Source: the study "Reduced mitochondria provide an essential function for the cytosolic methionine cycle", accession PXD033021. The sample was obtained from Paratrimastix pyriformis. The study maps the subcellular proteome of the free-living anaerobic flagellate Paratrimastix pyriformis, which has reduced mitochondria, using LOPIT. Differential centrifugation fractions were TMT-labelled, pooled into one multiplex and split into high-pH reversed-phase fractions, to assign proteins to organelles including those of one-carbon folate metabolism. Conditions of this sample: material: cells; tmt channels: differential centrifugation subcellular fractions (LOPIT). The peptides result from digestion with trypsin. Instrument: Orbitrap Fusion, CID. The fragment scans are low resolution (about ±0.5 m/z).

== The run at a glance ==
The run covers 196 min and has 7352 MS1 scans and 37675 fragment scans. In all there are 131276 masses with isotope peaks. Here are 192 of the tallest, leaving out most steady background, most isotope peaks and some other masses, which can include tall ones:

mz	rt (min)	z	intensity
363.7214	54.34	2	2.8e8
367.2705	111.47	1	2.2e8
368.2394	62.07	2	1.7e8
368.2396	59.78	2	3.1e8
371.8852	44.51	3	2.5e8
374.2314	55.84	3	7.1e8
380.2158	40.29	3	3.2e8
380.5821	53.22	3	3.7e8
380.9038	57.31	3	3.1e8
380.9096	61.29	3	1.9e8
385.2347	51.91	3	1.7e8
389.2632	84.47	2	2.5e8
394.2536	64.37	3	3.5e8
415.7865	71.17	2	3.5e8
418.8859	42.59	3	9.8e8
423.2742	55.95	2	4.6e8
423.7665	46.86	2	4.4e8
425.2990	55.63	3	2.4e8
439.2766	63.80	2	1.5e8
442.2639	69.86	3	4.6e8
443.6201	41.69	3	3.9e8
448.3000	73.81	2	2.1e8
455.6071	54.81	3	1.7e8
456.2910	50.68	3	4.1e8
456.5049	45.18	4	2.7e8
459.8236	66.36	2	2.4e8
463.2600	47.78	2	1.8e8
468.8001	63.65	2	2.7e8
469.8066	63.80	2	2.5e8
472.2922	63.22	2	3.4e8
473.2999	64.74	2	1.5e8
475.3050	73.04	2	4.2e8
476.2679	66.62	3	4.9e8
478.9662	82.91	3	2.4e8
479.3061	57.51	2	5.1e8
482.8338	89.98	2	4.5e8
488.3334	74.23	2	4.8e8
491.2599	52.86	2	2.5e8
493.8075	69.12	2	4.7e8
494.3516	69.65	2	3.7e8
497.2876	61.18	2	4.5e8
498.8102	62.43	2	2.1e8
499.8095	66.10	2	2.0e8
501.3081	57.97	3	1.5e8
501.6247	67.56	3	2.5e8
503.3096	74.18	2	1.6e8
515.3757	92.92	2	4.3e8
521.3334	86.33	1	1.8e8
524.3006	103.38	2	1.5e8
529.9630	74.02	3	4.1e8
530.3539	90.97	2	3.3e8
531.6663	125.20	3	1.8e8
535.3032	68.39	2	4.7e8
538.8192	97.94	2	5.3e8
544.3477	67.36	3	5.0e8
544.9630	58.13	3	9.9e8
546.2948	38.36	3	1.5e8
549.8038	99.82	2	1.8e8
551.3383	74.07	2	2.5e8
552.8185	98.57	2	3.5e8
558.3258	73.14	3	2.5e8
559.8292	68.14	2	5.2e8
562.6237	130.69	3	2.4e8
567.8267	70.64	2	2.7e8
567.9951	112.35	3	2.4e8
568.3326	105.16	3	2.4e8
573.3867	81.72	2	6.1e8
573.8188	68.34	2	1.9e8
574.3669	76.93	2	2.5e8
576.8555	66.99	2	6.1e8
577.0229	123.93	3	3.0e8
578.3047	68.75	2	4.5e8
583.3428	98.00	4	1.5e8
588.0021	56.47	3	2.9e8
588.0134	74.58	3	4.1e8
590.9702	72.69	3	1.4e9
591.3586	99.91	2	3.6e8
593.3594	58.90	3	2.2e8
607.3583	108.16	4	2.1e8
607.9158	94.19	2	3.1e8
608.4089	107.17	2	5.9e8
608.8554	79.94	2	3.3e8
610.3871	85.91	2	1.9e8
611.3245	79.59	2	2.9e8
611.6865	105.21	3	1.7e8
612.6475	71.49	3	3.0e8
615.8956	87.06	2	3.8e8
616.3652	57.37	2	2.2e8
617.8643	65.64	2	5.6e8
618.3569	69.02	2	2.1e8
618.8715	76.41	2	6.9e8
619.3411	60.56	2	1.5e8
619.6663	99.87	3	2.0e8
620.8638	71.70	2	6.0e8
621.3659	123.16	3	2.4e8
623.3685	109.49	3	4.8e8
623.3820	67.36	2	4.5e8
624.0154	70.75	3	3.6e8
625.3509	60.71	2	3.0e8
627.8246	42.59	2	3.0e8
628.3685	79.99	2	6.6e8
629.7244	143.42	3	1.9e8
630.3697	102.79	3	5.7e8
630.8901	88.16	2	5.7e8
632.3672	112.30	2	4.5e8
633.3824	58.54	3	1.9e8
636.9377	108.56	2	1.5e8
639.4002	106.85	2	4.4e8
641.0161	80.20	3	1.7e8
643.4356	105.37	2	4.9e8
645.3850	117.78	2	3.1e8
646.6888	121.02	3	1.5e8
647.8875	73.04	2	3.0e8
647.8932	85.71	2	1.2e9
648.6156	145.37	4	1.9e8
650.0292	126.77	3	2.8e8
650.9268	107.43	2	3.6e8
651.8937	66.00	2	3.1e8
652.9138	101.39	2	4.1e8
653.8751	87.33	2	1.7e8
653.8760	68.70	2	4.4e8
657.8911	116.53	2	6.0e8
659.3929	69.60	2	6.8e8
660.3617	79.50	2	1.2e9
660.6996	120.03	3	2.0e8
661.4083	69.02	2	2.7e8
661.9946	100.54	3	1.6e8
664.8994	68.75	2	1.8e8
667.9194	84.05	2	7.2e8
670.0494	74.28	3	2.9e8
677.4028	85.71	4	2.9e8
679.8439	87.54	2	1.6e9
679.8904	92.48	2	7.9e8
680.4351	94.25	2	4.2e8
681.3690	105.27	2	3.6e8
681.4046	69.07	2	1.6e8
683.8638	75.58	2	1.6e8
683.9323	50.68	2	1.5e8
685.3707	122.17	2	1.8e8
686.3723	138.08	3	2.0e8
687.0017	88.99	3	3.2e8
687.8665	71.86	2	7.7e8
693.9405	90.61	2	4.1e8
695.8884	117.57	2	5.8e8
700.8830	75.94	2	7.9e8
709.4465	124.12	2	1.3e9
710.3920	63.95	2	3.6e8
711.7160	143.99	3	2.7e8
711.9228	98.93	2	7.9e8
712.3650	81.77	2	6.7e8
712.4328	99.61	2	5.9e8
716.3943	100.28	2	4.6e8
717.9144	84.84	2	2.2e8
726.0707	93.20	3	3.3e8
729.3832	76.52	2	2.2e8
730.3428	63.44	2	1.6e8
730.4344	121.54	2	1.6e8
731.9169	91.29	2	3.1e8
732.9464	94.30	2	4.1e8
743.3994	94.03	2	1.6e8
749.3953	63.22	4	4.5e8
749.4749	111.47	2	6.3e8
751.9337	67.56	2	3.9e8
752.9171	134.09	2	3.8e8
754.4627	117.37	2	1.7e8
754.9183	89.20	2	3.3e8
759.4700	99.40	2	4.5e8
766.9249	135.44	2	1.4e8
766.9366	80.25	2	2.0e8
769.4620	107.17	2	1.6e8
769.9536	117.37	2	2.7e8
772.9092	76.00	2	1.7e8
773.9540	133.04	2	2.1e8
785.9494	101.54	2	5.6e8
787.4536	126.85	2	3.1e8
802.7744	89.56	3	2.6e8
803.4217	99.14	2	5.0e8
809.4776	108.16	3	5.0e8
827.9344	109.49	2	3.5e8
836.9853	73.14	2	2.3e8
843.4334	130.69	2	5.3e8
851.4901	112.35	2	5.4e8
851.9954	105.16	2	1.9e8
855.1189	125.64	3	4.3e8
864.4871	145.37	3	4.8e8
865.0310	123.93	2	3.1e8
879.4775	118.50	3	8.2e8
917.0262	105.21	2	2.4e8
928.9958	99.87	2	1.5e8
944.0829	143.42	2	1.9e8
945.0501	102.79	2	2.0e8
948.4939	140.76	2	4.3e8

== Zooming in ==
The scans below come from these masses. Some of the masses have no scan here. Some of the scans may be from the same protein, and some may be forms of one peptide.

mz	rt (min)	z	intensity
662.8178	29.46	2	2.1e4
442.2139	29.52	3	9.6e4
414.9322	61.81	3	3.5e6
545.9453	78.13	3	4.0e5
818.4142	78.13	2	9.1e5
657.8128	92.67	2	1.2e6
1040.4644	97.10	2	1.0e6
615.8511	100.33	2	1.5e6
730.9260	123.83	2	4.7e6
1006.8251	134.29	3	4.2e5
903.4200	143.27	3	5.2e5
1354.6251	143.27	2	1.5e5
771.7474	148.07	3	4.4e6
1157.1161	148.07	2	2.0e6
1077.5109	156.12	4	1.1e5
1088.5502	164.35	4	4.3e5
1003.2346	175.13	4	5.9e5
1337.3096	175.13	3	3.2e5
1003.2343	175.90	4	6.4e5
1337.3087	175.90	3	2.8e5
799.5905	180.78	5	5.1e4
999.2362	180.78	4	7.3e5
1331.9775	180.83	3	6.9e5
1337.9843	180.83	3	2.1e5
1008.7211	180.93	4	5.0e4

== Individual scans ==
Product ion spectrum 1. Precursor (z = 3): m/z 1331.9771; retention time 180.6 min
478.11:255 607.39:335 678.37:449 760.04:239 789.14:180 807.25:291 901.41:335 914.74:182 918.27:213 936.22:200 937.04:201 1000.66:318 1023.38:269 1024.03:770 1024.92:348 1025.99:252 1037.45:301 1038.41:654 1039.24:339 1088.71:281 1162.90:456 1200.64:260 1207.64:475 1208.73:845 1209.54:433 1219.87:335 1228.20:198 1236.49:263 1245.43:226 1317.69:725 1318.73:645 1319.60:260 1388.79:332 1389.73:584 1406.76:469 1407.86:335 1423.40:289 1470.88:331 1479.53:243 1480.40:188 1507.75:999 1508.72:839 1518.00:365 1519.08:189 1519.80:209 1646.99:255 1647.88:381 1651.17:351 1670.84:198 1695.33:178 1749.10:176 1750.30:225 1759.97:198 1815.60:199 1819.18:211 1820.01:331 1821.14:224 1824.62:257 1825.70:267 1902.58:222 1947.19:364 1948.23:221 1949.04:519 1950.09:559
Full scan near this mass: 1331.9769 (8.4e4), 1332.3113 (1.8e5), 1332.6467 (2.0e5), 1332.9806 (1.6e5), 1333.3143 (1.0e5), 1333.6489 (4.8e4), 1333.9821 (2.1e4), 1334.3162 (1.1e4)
Proposed peptide: [+229.1629]-LVETQLSSMVAEETAQVDYYTAQGLTEEAEMATR
Confidence: very strong, 99%
Assigned peaks: y(4) = 478.11 | y(5) = 607.39 | y(6) = 678.37 | y(7) = 807.25 | y(9) = 1037.45 | y(11) = 1207.64 | y(13) = 1406.76 | y(14) = 1507.75 | y(15) = 1670.84 | y(17) = 1949.04 | y(19)^2 = 1088.71 | b(7) = 1000.66 | b(10) = 1317.69 | b(12) = 1518.00 | b(13) = 1646.99 | b(15) = 1819.18 | b(16) = 1947.19 | b(17)^2 = 1024.03 | b(19)^2 = 1162.90 | b(25)^2 = 1479.53 | b(31)^2 = 1824.62 | b(9)-H2O = 1200.64 | b(31)-H2O^2 = 1815.60 | b(11) or y(25)^2 = 1388.79 | b(10) isotope = 1318.73 | y(13) isotope = 1407.86 | y(14) isotope = 1508.72 | b(12) isotope = 1519.08 | b(16) isotope = 1948.23 | y(17) isotope = 1950.09

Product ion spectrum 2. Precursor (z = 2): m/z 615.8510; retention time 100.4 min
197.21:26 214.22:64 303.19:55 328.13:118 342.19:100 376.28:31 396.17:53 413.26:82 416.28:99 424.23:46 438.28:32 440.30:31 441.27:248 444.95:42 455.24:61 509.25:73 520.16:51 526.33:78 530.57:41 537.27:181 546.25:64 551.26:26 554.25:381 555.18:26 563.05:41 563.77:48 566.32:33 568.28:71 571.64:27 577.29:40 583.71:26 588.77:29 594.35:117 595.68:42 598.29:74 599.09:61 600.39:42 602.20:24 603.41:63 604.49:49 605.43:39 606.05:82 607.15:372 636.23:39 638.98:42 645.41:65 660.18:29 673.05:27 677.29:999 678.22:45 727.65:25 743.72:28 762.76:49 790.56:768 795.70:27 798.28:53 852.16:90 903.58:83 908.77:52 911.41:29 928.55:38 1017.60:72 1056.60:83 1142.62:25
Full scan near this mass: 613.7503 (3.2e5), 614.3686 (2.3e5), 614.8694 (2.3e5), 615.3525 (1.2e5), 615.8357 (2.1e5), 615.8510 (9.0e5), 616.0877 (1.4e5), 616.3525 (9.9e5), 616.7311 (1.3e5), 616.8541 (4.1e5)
Proposed peptide: VNNLLGGFIQR
Confidence: very strong, 99%
Assigned peaks: y(2) = 303.19 | y(3) = 416.28 | y(6) = 677.29 | y(7) = 790.56 | y(8) = 903.58 | y(9) = 1017.60 | y(10)^2 = 566.32 | b(2) = 214.22 | b(3) = 328.13 | b(4) = 441.27 | b(5) = 554.25 | b(9) = 928.55 | b(10) = 1056.60 | y(4)-NH3 = 546.25 | y(5)-NH3 = 603.41 | b(2)-NH3 = 197.21 | b(4)-NH3 = 424.23 | b(5)-NH3 = 537.27 | b(6)-NH3 = 594.35 | a(4) = 413.26 | a(5) = 526.33 | parent-H2O^2 = 607.15 | b(5) isotope = 555.18 | y(6) isotope = 678.22

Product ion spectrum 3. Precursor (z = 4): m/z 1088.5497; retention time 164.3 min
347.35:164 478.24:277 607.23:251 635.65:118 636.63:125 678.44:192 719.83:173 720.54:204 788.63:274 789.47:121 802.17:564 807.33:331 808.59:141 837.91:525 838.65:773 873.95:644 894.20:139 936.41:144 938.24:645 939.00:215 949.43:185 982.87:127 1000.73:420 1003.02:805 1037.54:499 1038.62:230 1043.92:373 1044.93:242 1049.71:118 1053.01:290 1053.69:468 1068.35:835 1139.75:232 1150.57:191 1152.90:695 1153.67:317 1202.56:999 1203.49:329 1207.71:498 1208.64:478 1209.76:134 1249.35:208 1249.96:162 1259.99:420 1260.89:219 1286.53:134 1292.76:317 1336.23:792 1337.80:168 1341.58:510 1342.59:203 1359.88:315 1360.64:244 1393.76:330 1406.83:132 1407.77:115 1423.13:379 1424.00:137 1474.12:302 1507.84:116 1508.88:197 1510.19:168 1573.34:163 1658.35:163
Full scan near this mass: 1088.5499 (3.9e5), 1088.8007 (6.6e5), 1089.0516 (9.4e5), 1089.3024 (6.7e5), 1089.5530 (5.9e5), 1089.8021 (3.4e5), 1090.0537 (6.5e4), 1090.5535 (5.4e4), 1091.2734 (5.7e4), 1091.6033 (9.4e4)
Against scan 1, the neutral mass is about 357.26 Da heavier. The peaks in common include scan 1's y(4), y(5), y(6), y(7), y(9), y(11), y(13) and y(14). Moved by the same mass, divided by the ion's charge: that scan's b(17)^2 to 1202.56 (b(18)^2 here), b(19)^2 to 1341.58 (b(20)^2 here), b(25)^2 to 1658.35 (b(26)^2 here).
Proposed peptide: [+229.1629]-K[+229.1629]LVETQLSSMVAEETAQVDYYTAQGLTEEAEMATR
Confidence: very strong, 99%
Assigned peaks: y(3) = 347.35 | y(4) = 478.24 | y(5) = 607.23 | y(6) = 678.44 | y(7) = 807.33 | y(8) = 936.41 | y(9) = 1037.54 | y(10) = 1150.57 | y(11) = 1207.71 | y(13) = 1406.83 | y(14) = 1507.84 | b(10)^2 = 788.63 | b(12)^2 = 873.95 | b(13)^2 = 938.24 | b(14)^2 = 1003.02 | b(15)^2 = 1053.01 | b(17)^2 = 1152.90 | b(18)^2 = 1202.56 | b(19)^2 = 1259.99 | b(20)^2 = 1341.58 | b(21)^2 = 1423.13 | b(23)^2 = 1508.88 | b(26)^2 = 1658.35 | b(6)-H2O = 1139.75 | y(9) isotope = 1038.62 | y(11) isotope = 1208.64 | y(13) isotope = 1407.77

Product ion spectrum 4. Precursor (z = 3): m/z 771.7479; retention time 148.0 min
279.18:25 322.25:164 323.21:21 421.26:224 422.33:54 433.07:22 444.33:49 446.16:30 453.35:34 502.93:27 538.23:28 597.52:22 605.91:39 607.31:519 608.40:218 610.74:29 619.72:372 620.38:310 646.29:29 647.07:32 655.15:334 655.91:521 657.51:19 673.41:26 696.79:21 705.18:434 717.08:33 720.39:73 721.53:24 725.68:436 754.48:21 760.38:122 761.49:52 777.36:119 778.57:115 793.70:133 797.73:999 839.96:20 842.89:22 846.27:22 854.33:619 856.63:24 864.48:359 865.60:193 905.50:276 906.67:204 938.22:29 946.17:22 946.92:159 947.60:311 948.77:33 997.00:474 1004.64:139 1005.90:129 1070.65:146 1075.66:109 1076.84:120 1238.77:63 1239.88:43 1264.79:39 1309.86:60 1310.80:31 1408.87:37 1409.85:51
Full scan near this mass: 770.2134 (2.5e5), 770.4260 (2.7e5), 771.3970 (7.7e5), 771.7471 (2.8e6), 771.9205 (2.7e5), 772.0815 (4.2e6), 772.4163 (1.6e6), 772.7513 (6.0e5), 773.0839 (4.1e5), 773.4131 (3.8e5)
Proposed peptide: [+229.1629]-TIYGEAPNYAVQGLWVFR
Confidence: very strong, 99%
Assigned peaks: y(2) = 322.25 | y(3) = 421.26 | y(4) = 607.31 | y(5) = 720.39 | y(6) = 777.36 | y(7) = 905.50 | y(7)^2 = 453.35 | y(8) = 1004.64 | y(8)^2 = 502.93 | y(12)^2 = 725.68 | b(2) = 444.33 | b(6) = 864.48 | b(10)^2 = 655.15 | b(11) = 1408.87 | b(11)^2 = 705.18 | b(13)^2 = 797.73 | b(15)^2 = 946.92 | b(16)^2 = 997.00 | y(10)^2 or b(9)^2 = 619.72 | y(6)-NH3 or b(12)-H2O^2 = 760.38 | y(15)^2 or b(14)^2 = 854.33 | y(9) or b(8) = 1075.66 | y(3) isotope = 422.33 | y(4) isotope = 608.40 | y(5) isotope = 721.53 | b(6) isotope = 865.60 | y(7) isotope = 906.67

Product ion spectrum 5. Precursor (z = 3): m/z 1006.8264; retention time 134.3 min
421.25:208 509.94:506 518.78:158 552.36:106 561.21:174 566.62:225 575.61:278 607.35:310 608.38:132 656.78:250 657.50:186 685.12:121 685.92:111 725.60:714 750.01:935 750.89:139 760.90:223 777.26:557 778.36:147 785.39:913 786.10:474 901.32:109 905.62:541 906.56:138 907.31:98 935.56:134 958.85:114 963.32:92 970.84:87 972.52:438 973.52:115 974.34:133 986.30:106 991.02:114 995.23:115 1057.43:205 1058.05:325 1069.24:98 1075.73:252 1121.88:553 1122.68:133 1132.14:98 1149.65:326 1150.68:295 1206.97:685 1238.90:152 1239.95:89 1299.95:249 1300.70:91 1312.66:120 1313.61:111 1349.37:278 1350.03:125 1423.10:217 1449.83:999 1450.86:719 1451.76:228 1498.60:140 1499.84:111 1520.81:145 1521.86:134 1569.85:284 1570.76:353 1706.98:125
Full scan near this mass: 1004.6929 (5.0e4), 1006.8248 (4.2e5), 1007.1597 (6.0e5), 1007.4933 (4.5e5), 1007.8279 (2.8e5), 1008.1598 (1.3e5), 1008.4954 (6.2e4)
Relative to scan 4, this peptide measures about 705.24 Da heavier. The peaks in common include scan 4's y(3), y(4), y(7) and y(12)^2. Shifted by that mass, divided by the ion's charge: scan 4's b(2) to 1149.65 (b(8) here), b(6) to 1569.85 (b(12) here), b(15)^2 to 1299.95 (b(21)^2 here), b(16)^2 to 1349.37 (b(22)^2 here).
Proposed peptide: [+229.1629]-HGFGC[+57.0215]M[+15.9949]TIYGEAPNYAVQGLWVFR
Confidence: very strong, 99%
Assigned peaks: y(3) = 421.25 | y(4) = 607.35 | y(7) = 905.62 | y(9) = 1075.73 | y(10) = 1238.90 | y(12) = 1449.83 | y(12)^2 = 725.60 | y(13) = 1520.81 | y(13)^2 = 760.90 | y(15) = 1706.98 | b(7)^2 = 518.78 | b(8) = 1149.65 | b(8)^2 = 575.61 | b(9) = 1312.66 | b(11)^2 = 750.01 | b(12) = 1569.85 | b(12)^2 = 785.39 | b(15)^2 = 972.52 | b(18)^2 = 1121.88 | b(20)^2 = 1206.97 | b(21)^2 = 1299.95 | b(22)^2 = 1349.37 | b(23)^2 = 1423.10 | b(6) or y(16)^2 = 935.56 | y(4) isotope = 608.38 | y(7) isotope = 906.56 | b(8) isotope = 1150.68 | y(10) isotope = 1239.95 | b(9) isotope = 1313.61 | y(12) isotope = 1450.86 | y(13) isotope = 1521.86

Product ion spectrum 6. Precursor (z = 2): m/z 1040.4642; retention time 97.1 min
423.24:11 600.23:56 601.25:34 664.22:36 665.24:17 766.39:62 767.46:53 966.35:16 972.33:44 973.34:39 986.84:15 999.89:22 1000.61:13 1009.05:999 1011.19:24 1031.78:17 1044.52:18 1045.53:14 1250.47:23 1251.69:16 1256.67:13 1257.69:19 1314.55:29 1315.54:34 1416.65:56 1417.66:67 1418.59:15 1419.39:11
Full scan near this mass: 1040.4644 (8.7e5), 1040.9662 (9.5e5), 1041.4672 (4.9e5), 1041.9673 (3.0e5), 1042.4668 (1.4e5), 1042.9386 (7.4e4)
Proposed peptide: [+229.1629]-AM[+15.9949]TDC[+57.0215]PDYDTLEFTR
Confidence: strong, 90%
Assigned peaks: y(3) = 423.24 | y(6) = 766.39 | y(11) = 1416.65 | b(4) = 664.22 | b(9) = 1314.55

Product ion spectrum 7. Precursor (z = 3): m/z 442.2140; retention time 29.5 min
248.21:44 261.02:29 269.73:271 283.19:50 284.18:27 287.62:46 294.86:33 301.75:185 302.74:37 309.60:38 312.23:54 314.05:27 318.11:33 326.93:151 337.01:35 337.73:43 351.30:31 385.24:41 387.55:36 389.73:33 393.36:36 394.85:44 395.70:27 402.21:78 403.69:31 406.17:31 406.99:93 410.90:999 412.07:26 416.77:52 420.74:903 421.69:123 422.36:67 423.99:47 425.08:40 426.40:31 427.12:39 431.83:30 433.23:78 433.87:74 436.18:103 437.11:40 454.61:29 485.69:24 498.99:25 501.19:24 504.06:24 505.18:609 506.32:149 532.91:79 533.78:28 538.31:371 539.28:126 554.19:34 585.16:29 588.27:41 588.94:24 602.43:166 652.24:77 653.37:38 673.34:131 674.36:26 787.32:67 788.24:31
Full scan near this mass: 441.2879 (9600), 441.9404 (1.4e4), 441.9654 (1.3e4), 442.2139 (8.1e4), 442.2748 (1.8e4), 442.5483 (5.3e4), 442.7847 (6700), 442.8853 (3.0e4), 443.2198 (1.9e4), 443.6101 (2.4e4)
Proposed peptide: [+229.1629]-C[+57.0215]DPANPEHR
Confidence: very strong, 98%
Assigned peaks: y(2) = 312.23 | y(4) = 538.31 | y(4)^2 = 269.73 | y(5) = 652.24 | y(5)^2 = 326.93 | y(7)^2 = 410.90 | b(2) = 505.18 | b(3) = 602.43 | b(3)^2 = 301.75 | b(4) = 673.34 | b(5) = 787.32 | b(2) isotope = 506.32 | y(4) isotope = 539.28 | y(5) isotope = 653.37 | b(4) isotope = 674.36 | b(5) isotope = 788.24

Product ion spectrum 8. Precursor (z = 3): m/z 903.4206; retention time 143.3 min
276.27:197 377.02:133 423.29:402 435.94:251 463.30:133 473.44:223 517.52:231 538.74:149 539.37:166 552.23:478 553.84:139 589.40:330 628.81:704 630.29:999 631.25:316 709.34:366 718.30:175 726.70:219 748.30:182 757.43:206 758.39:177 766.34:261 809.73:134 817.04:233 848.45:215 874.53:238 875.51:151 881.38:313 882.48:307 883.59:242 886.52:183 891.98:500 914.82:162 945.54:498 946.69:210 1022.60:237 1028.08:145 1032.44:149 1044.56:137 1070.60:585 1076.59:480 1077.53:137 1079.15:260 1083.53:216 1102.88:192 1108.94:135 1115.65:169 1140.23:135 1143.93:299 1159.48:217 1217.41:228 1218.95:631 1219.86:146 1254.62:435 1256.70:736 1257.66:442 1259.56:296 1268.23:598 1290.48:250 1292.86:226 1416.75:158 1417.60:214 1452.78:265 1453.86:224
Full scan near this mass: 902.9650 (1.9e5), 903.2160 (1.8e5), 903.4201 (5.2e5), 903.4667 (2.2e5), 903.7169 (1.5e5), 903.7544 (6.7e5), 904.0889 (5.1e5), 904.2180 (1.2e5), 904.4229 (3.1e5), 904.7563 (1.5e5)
Proposed peptide: [+229.1629]-GTEIPFAMTDC[+57.0215]PDYDTLEFTR
Confidence: very strong, 99%
Assigned peaks: y(2) = 276.27 | y(3) = 423.29 | y(4) = 552.23 | y(7) = 881.38 | y(8) = 1044.56 | y(9) = 1159.48 | y(10) = 1256.70 | y(10)^2 = 628.81 | y(11) = 1416.75 | y(13)^2 = 817.04 | b(4) = 630.29 | b(6) = 874.53 | b(7) = 945.54 | b(8) = 1076.59 | b(11) = 1452.78 | b(14)^2 = 914.82 | b(16)^2 = 1022.60 | b(17)^2 = 1079.15 | b(18)^2 = 1143.93 | b(19)^2 = 1217.41 | y(12)-H2O^2 = 757.43 | y(6) or y(12)^2 = 766.34 | b(4) isotope = 631.25 | b(6) isotope = 875.51 | b(7) isotope = 946.69 | b(8) isotope = 1077.53 | y(10) isotope = 1257.66 | b(11) isotope = 1453.86

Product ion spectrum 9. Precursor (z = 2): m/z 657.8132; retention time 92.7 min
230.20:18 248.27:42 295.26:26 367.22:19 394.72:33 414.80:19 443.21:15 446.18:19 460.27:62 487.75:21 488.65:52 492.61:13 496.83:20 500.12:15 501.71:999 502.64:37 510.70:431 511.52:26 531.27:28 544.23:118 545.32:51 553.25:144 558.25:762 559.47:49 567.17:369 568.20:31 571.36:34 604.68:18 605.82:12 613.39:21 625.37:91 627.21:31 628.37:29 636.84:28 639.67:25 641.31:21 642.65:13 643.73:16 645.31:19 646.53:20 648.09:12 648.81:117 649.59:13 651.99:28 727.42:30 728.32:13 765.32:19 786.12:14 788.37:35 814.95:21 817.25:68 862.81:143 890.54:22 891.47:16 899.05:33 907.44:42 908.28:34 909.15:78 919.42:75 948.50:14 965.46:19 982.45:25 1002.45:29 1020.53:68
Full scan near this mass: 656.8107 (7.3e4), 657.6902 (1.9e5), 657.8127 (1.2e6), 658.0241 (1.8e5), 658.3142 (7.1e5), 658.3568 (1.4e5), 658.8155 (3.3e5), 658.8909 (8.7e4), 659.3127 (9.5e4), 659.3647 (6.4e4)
Proposed peptide: [+229.1629]-HGFGC[+57.0215]MTIY
Confidence: very strong, 99%
Assigned peaks: y(2) = 295.26 | b(3) = 571.36 | b(5) = 788.37 | b(6) = 919.42 | b(7) = 1020.53 | b(7)^2 = 510.70 | b(8)^2 = 567.17 | b(3)-H2O = 553.25 | b(7)-H2O = 1002.45 | b(7)-H2O^2 = 501.71 | b(8)-H2O^2 = 558.25 | parent-H2O^2 = 648.81

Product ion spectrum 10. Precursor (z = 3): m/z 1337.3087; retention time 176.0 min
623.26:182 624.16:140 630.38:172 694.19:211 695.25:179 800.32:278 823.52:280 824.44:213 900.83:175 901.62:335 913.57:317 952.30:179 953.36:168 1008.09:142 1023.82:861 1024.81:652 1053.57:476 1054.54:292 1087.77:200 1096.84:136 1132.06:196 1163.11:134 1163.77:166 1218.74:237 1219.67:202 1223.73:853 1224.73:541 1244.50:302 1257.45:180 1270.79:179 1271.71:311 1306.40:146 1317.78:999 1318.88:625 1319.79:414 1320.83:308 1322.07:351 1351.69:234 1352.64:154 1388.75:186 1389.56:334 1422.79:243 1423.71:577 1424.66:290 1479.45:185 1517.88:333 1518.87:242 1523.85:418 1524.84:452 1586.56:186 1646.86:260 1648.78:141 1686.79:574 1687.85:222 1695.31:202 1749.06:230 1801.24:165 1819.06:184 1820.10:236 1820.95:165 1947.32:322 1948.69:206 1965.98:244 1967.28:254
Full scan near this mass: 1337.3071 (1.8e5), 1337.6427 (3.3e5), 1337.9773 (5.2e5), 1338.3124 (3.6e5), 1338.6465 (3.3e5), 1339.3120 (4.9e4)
Compared with scan 1, the neutral mass is about 15.99 Da heavier. Shared peaks include that scan's b(10), b(12), b(13), b(15), b(16), b(17)^2 and b(25)^2. Moved by the same mass: scan 1's y(5) to 623.26, y(6) to 694.19, y(7) to 823.52, y(9) to 1053.57, y(11) to 1223.73.
Proposed peptide: [+229.1629]-LVETQLSSMVAEETAQVDYYTAQGLTEEAEM[+15.9949]ATR
Confidence: very strong, 99%
Assigned peaks: y(5) = 623.26 | y(6) = 694.19 | y(7) = 823.52 | y(8) = 952.30 | y(9) = 1053.57 | y(11) = 1223.73 | y(12) = 1351.69 | y(14) = 1523.85 | y(15) = 1686.79 | y(19)^2 = 1096.84 | y(20)^2 = 1132.06 | b(6) = 913.57 | b(8) = 1087.77 | b(9) = 1218.74 | b(10) = 1317.78 | b(11) = 1388.75 | b(12) = 1517.88 | b(13) = 1646.86 | b(15) = 1819.06 | b(16) = 1947.32 | b(17)^2 = 1023.82 | b(20)^2 = 1244.50 | b(25)^2 = 1479.45 | y(13) or b(24)^2 = 1422.79 | y(9) isotope = 1054.54 | b(9) isotope = 1219.67 | y(11) isotope = 1224.73 | b(10) isotope = 1318.88 | y(12) isotope = 1352.64 | b(12) isotope = 1518.87 | y(14) isotope = 1524.84 | y(15) isotope = 1687.85 | b(15) isotope = 1820.10

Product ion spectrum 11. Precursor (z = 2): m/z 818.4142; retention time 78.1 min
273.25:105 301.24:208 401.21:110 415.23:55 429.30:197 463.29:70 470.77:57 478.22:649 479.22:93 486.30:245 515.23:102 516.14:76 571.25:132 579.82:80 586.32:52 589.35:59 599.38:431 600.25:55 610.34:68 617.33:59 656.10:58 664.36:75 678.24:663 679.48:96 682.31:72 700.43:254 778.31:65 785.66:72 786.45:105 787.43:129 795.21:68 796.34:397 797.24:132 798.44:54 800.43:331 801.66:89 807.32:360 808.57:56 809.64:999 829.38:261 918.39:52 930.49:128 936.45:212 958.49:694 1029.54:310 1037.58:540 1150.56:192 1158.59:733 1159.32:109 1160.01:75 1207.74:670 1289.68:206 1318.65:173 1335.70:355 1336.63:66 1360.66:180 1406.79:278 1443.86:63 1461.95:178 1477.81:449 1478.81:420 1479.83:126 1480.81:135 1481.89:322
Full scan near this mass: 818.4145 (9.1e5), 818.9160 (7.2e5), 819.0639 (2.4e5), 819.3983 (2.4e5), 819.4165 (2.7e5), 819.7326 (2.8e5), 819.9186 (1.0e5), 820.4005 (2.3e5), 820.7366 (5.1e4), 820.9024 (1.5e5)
Relative to scan 1, this peptide measures about 2358.10 Da lighter. The peaks in common include scan 1's y(4), y(6), y(7), y(9) and y(11).
Proposed peptide: [+229.1629]-AQGLTEEAEMATR
Confidence: very strong, 99%
Assigned peaks: y(4) = 478.22 | y(6) = 678.24 | y(7) = 807.32 | y(8) = 936.45 | y(9) = 1037.58 | y(10) = 1150.56 | y(11) = 1207.74 | y(12) = 1335.70 | b(1) = 301.24 | b(2) = 429.30 | b(3) = 486.30 | b(4) = 599.38 | b(5) = 700.43 | b(6) = 829.38 | b(7) = 958.49 | b(8) = 1029.54 | b(9) = 1158.59 | b(10) = 1289.68 | b(11) = 1360.66 | y(5)-H2O = 589.35 | y(8)-H2O = 918.39 | y(12)-NH3 = 1318.65 | b(5)-H2O = 682.31 | b(12)-H2O = 1443.86 | a(1) = 273.25 | a(2) = 401.21 | a(7) = 930.49 | parent-H2O^2 = 809.64 | y(4) isotope = 479.22 | b(4) isotope = 600.25 | y(12) isotope = 1336.63

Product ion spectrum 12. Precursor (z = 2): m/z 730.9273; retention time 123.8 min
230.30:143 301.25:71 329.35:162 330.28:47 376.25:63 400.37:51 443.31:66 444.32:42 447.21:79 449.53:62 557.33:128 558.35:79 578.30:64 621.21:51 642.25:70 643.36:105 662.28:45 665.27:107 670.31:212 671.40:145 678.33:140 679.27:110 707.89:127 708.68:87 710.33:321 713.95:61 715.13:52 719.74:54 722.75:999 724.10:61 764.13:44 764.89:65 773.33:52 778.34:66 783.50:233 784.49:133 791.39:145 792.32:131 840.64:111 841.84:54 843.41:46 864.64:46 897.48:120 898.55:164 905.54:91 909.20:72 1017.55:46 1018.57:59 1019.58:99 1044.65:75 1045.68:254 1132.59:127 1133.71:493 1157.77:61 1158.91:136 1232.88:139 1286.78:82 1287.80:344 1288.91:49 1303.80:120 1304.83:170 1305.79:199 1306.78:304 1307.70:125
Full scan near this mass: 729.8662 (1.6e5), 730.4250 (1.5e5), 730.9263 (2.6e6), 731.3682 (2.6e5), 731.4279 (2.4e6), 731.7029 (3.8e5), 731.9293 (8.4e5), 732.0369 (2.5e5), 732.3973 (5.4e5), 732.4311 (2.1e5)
Proposed peptide: [+229.1629]-VNNLLGGFIQ[+0.9840]R
Confidence: strong, 95%
Assigned peaks: y(5) = 621.21 | y(6) = 678.33 | y(7) = 791.39 | y(9) = 1018.57 | y(10) = 1132.59 | b(1) = 329.35 | b(2) = 443.31 | b(3) = 557.33 | b(4) = 670.31 | b(5) = 783.50 | b(6) = 840.64 | b(7) = 897.48 | b(8) = 1044.65 | b(9) = 1157.77 | b(10) = 1286.78 | y(7)-H2O = 773.33 | a(1) = 301.25 | parent-NH3^2 = 722.75 | b(5) isotope = 784.49 | b(6) isotope = 841.84

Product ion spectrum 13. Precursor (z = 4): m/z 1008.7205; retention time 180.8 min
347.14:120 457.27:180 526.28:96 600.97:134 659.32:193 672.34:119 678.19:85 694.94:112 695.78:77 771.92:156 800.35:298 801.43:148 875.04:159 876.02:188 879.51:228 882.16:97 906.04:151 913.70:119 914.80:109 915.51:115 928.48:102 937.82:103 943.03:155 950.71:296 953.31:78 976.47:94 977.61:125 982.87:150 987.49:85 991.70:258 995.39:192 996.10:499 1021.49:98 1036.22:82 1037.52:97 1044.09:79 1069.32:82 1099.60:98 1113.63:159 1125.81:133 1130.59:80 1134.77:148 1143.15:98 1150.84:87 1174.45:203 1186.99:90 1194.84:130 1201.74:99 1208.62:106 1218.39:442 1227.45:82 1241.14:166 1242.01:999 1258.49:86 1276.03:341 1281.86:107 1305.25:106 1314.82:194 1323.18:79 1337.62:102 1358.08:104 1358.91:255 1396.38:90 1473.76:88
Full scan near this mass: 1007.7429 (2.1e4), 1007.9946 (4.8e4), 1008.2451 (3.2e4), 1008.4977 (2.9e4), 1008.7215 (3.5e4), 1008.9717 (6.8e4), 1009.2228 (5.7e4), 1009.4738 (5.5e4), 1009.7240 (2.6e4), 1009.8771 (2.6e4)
Proposed peptide: [+229.1629]-LVETQLSSMVAEETAQVDYYTAQGLTEEAEMATR with a calcium ion in place of two protons (+37.947 Da); the site is not settled
Confidence: weak, 40%
Assigned peaks: y(3) = 347.14 | y(6) = 678.19 | y(9) = 1037.52 | y(20)^2 = 1143.15 | y(22)^2 = 1258.49 | y(24)^2 = 1358.08 | b(4) = 672.34 | b(5) = 800.35 | b(6) = 913.70 | b(9) = 1218.39 | b(5) isotope = 801.43

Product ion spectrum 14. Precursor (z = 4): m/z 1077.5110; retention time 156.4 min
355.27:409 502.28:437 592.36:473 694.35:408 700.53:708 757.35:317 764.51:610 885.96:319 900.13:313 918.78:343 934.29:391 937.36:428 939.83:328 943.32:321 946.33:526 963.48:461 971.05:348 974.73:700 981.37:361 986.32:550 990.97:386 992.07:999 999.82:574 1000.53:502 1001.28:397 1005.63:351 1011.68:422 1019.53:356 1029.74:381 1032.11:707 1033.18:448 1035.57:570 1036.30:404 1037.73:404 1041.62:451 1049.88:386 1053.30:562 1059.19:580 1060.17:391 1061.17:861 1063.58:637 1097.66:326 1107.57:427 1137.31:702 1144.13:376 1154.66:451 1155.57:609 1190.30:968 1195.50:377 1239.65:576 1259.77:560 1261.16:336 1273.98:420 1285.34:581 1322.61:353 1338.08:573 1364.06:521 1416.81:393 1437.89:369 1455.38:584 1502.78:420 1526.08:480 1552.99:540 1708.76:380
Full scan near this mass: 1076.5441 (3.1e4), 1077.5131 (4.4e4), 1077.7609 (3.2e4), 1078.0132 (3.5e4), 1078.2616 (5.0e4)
Proposed peptide: [+229.1629]-MFADIEVAGSSSQSC[+57.0215]QAPEM[+15.9949]QQEWLTWAQATTDK[+229.1629] with an M+1 precursor
Confidence: strong, 85%
Assigned peaks: y(3) = 592.36 | y(5) = 764.51 | y(7) = 963.48 | y(10) = 1364.06 | y(17)^2 = 1154.66 | y(18)^2 = 1190.30 | b(7) = 1035.57 | b(13) = 1552.99

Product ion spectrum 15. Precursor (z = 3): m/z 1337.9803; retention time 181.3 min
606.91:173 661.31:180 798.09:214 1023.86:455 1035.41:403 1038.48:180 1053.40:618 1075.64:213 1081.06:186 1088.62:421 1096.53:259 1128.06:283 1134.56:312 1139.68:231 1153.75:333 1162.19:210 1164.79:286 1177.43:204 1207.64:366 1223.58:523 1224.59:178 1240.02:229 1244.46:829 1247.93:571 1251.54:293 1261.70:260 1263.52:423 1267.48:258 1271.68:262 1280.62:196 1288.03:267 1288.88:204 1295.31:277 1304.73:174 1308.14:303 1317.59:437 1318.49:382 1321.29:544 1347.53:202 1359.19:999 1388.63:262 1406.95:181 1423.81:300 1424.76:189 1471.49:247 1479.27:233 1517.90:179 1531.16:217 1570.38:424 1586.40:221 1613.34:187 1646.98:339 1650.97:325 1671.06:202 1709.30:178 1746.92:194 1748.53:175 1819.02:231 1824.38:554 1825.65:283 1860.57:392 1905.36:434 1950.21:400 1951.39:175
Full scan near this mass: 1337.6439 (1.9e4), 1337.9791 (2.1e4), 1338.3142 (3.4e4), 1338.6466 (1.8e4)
Proposed peptide: [+229.1629]-LVETQLSSMVAEETAQVDYYTAQGLTEEAEM[+15.9949]ATR with an M+2 precursor
Confidence: weak, 60%
Assigned peaks: y(9) = 1053.40 | y(11) = 1223.58 | y(19)^2 = 1096.53 | y(24)^2 = 1347.53 | b(10) = 1317.59 | b(11) = 1388.63 | b(12) = 1517.90 | b(13) = 1646.98 | b(15) = 1819.02 | b(17)^2 = 1023.86 | b(18)^2 = 1081.06 | b(20)^2 = 1244.46 | b(25)^2 = 1479.27 | b(19)-H2O^2 = 1153.75 | b(22)-H2O^2 = 1321.29 | y(11) isotope = 1224.59 | b(10) isotope = 1318.49

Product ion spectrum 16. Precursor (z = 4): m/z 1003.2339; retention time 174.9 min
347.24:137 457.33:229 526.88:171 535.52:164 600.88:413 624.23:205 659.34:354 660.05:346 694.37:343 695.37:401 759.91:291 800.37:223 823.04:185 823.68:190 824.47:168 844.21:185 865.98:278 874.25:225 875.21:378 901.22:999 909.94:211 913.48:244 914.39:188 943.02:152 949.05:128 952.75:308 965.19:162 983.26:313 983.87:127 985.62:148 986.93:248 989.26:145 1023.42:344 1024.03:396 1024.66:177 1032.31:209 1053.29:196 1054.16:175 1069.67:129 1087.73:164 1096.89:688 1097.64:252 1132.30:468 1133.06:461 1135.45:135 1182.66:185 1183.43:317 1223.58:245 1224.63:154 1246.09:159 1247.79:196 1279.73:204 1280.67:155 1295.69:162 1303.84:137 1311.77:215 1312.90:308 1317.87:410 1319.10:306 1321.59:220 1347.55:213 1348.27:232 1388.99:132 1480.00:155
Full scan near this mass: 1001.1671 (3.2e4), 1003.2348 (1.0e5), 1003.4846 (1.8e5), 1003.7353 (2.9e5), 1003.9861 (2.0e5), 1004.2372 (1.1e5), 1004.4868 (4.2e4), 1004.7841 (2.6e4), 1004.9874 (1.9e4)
Same neutral mass as scan 10, in a different charge state. Shared peaks include scan 10's b(10), b(11), b(17)^2, y(6), y(9), y(11), y(19)^2 and y(20)^2.
Proposed peptide: [+229.1629]-LVETQLSSMVAEETAQVDYYTAQGLTEEAEM[+15.9949]ATR
Confidence: very strong, 99%
Assigned peaks: y(3) = 347.24 | y(6) = 694.37 | y(9) = 1053.29 | y(11) = 1223.58 | y(15)^2 = 844.21 | y(17)^2 = 983.26 | y(18)^2 = 1032.31 | y(19)^2 = 1096.89 | y(20)^2 = 1132.30 | y(21)^2 = 1182.66 | y(23)^2 = 1311.77 | y(24)^2 = 1347.55 | b(5) = 800.37 | b(6) = 913.48 | b(8) = 1087.73 | b(10) = 1317.87 | b(11) = 1388.99 | b(17)^2 = 1024.03 | b(8)-H2O = 1069.67 | y(11) isotope = 1224.63

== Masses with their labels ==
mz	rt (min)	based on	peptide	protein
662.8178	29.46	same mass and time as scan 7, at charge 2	[+229.1629]-C[+57.0215]DPANPEHR	DNA helicase (A0ABQ8ULA4)
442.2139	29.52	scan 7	[+229.1629]-C[+57.0215]DPANPEHR	DNA helicase (A0ABQ8ULA4)
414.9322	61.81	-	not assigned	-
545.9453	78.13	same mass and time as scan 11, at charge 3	[+229.1629]-AQGLTEEAEMATR	Uncharacterized protein (A0ABQ8UHC5)
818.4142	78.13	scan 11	[+229.1629]-AQGLTEEAEMATR	Uncharacterized protein (A0ABQ8UHC5)
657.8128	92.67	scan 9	[+229.1629]-HGFGC[+57.0215]MTIY	DNA helicase (A0ABQ8ULA4)
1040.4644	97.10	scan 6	[+229.1629]-AM[+15.9949]TDC[+57.0215]PDYDTLEFTR	DNA helicase (A0ABQ8ULA4)
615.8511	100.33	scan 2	VNNLLGGFIQR	DNA helicase (A0ABQ8ULA4)
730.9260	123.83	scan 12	[+229.1629]-VNNLLGGFIQ[+0.9840]R	DNA helicase (A0ABQ8ULA4)
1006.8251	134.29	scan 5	[+229.1629]-HGFGC[+57.0215]M[+15.9949]TIYGEAPNYAVQGLWVFR	DNA helicase (A0ABQ8ULA4)
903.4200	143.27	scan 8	[+229.1629]-GTEIPFAMTDC[+57.0215]PDYDTLEFTR	DNA helicase (A0ABQ8ULA4)
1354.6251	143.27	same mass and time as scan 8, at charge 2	[+229.1629]-GTEIPFAMTDC[+57.0215]PDYDTLEFTR	DNA helicase (A0ABQ8ULA4)
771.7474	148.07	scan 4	[+229.1629]-TIYGEAPNYAVQGLWVFR	DNA helicase (A0ABQ8ULA4)
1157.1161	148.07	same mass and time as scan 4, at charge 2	[+229.1629]-TIYGEAPNYAVQGLWVFR	DNA helicase (A0ABQ8ULA4)
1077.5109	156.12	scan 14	[+229.1629]-MFADIEVAGSSSQSC[+57.0215]QAPEM[+15.9949]QQEWLTWAQATTDK[+229.1629] with an M+1 precursor	Uncharacterized protein (A0ABQ8UHC5)
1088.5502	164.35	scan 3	[+229.1629]-K[+229.1629]LVETQLSSMVAEETAQVDYYTAQGLTEEAEMATR	Uncharacterized protein (A0ABQ8UHC5)
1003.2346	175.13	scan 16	[+229.1629]-LVETQLSSMVAEETAQVDYYTAQGLTEEAEM[+15.9949]ATR	Uncharacterized protein (A0ABQ8UHC5)
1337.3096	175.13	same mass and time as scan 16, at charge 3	[+229.1629]-LVETQLSSMVAEETAQVDYYTAQGLTEEAEM[+15.9949]ATR	Uncharacterized protein (A0ABQ8UHC5)
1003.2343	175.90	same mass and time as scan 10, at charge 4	[+229.1629]-LVETQLSSMVAEETAQVDYYTAQGLTEEAEM[+15.9949]ATR	Uncharacterized protein (A0ABQ8UHC5)
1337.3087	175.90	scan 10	[+229.1629]-LVETQLSSMVAEETAQVDYYTAQGLTEEAEM[+15.9949]ATR	Uncharacterized protein (A0ABQ8UHC5)
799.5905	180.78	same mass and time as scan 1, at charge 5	[+229.1629]-LVETQLSSMVAEETAQVDYYTAQGLTEEAEMATR	Uncharacterized protein (A0ABQ8UHC5)
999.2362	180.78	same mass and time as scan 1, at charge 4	[+229.1629]-LVETQLSSMVAEETAQVDYYTAQGLTEEAEMATR	Uncharacterized protein (A0ABQ8UHC5)
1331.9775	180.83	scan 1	[+229.1629]-LVETQLSSMVAEETAQVDYYTAQGLTEEAEMATR	Uncharacterized protein (A0ABQ8UHC5)
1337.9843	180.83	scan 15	[+229.1629]-LVETQLSSMVAEETAQVDYYTAQGLTEEAEM[+15.9949]ATR with an M+2 precursor (uncertain)	Uncharacterized protein (A0ABQ8UHC5), if the peptide is right
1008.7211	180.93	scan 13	[+229.1629]-LVETQLSSMVAEETAQVDYYTAQGLTEEAEMATR and a calcium ion in place of two protons (+37.947 Da), position not fixed by the fragments (only a guess)	Uncharacterized protein (A0ABQ8UHC5), if the peptide is right

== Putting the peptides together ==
- Scans 1, 3, 10, 11, 14 and 16: 4 peptides of Uncharacterized protein (PAPYR_6508, A0ABQ8UHC5). These scans cover residues 209-243 and 258-291 of its 456 residues. Scans 13 and 15 may belong here too.
- Scans 2, 4, 5, 6, 7, 8, 9 and 12: 7 peptides of DNA helicase (PAPYR_5678, A0ABQ8ULA4). These scans cover residues 1230-1240 and 1247-1300 of its 1495 residues.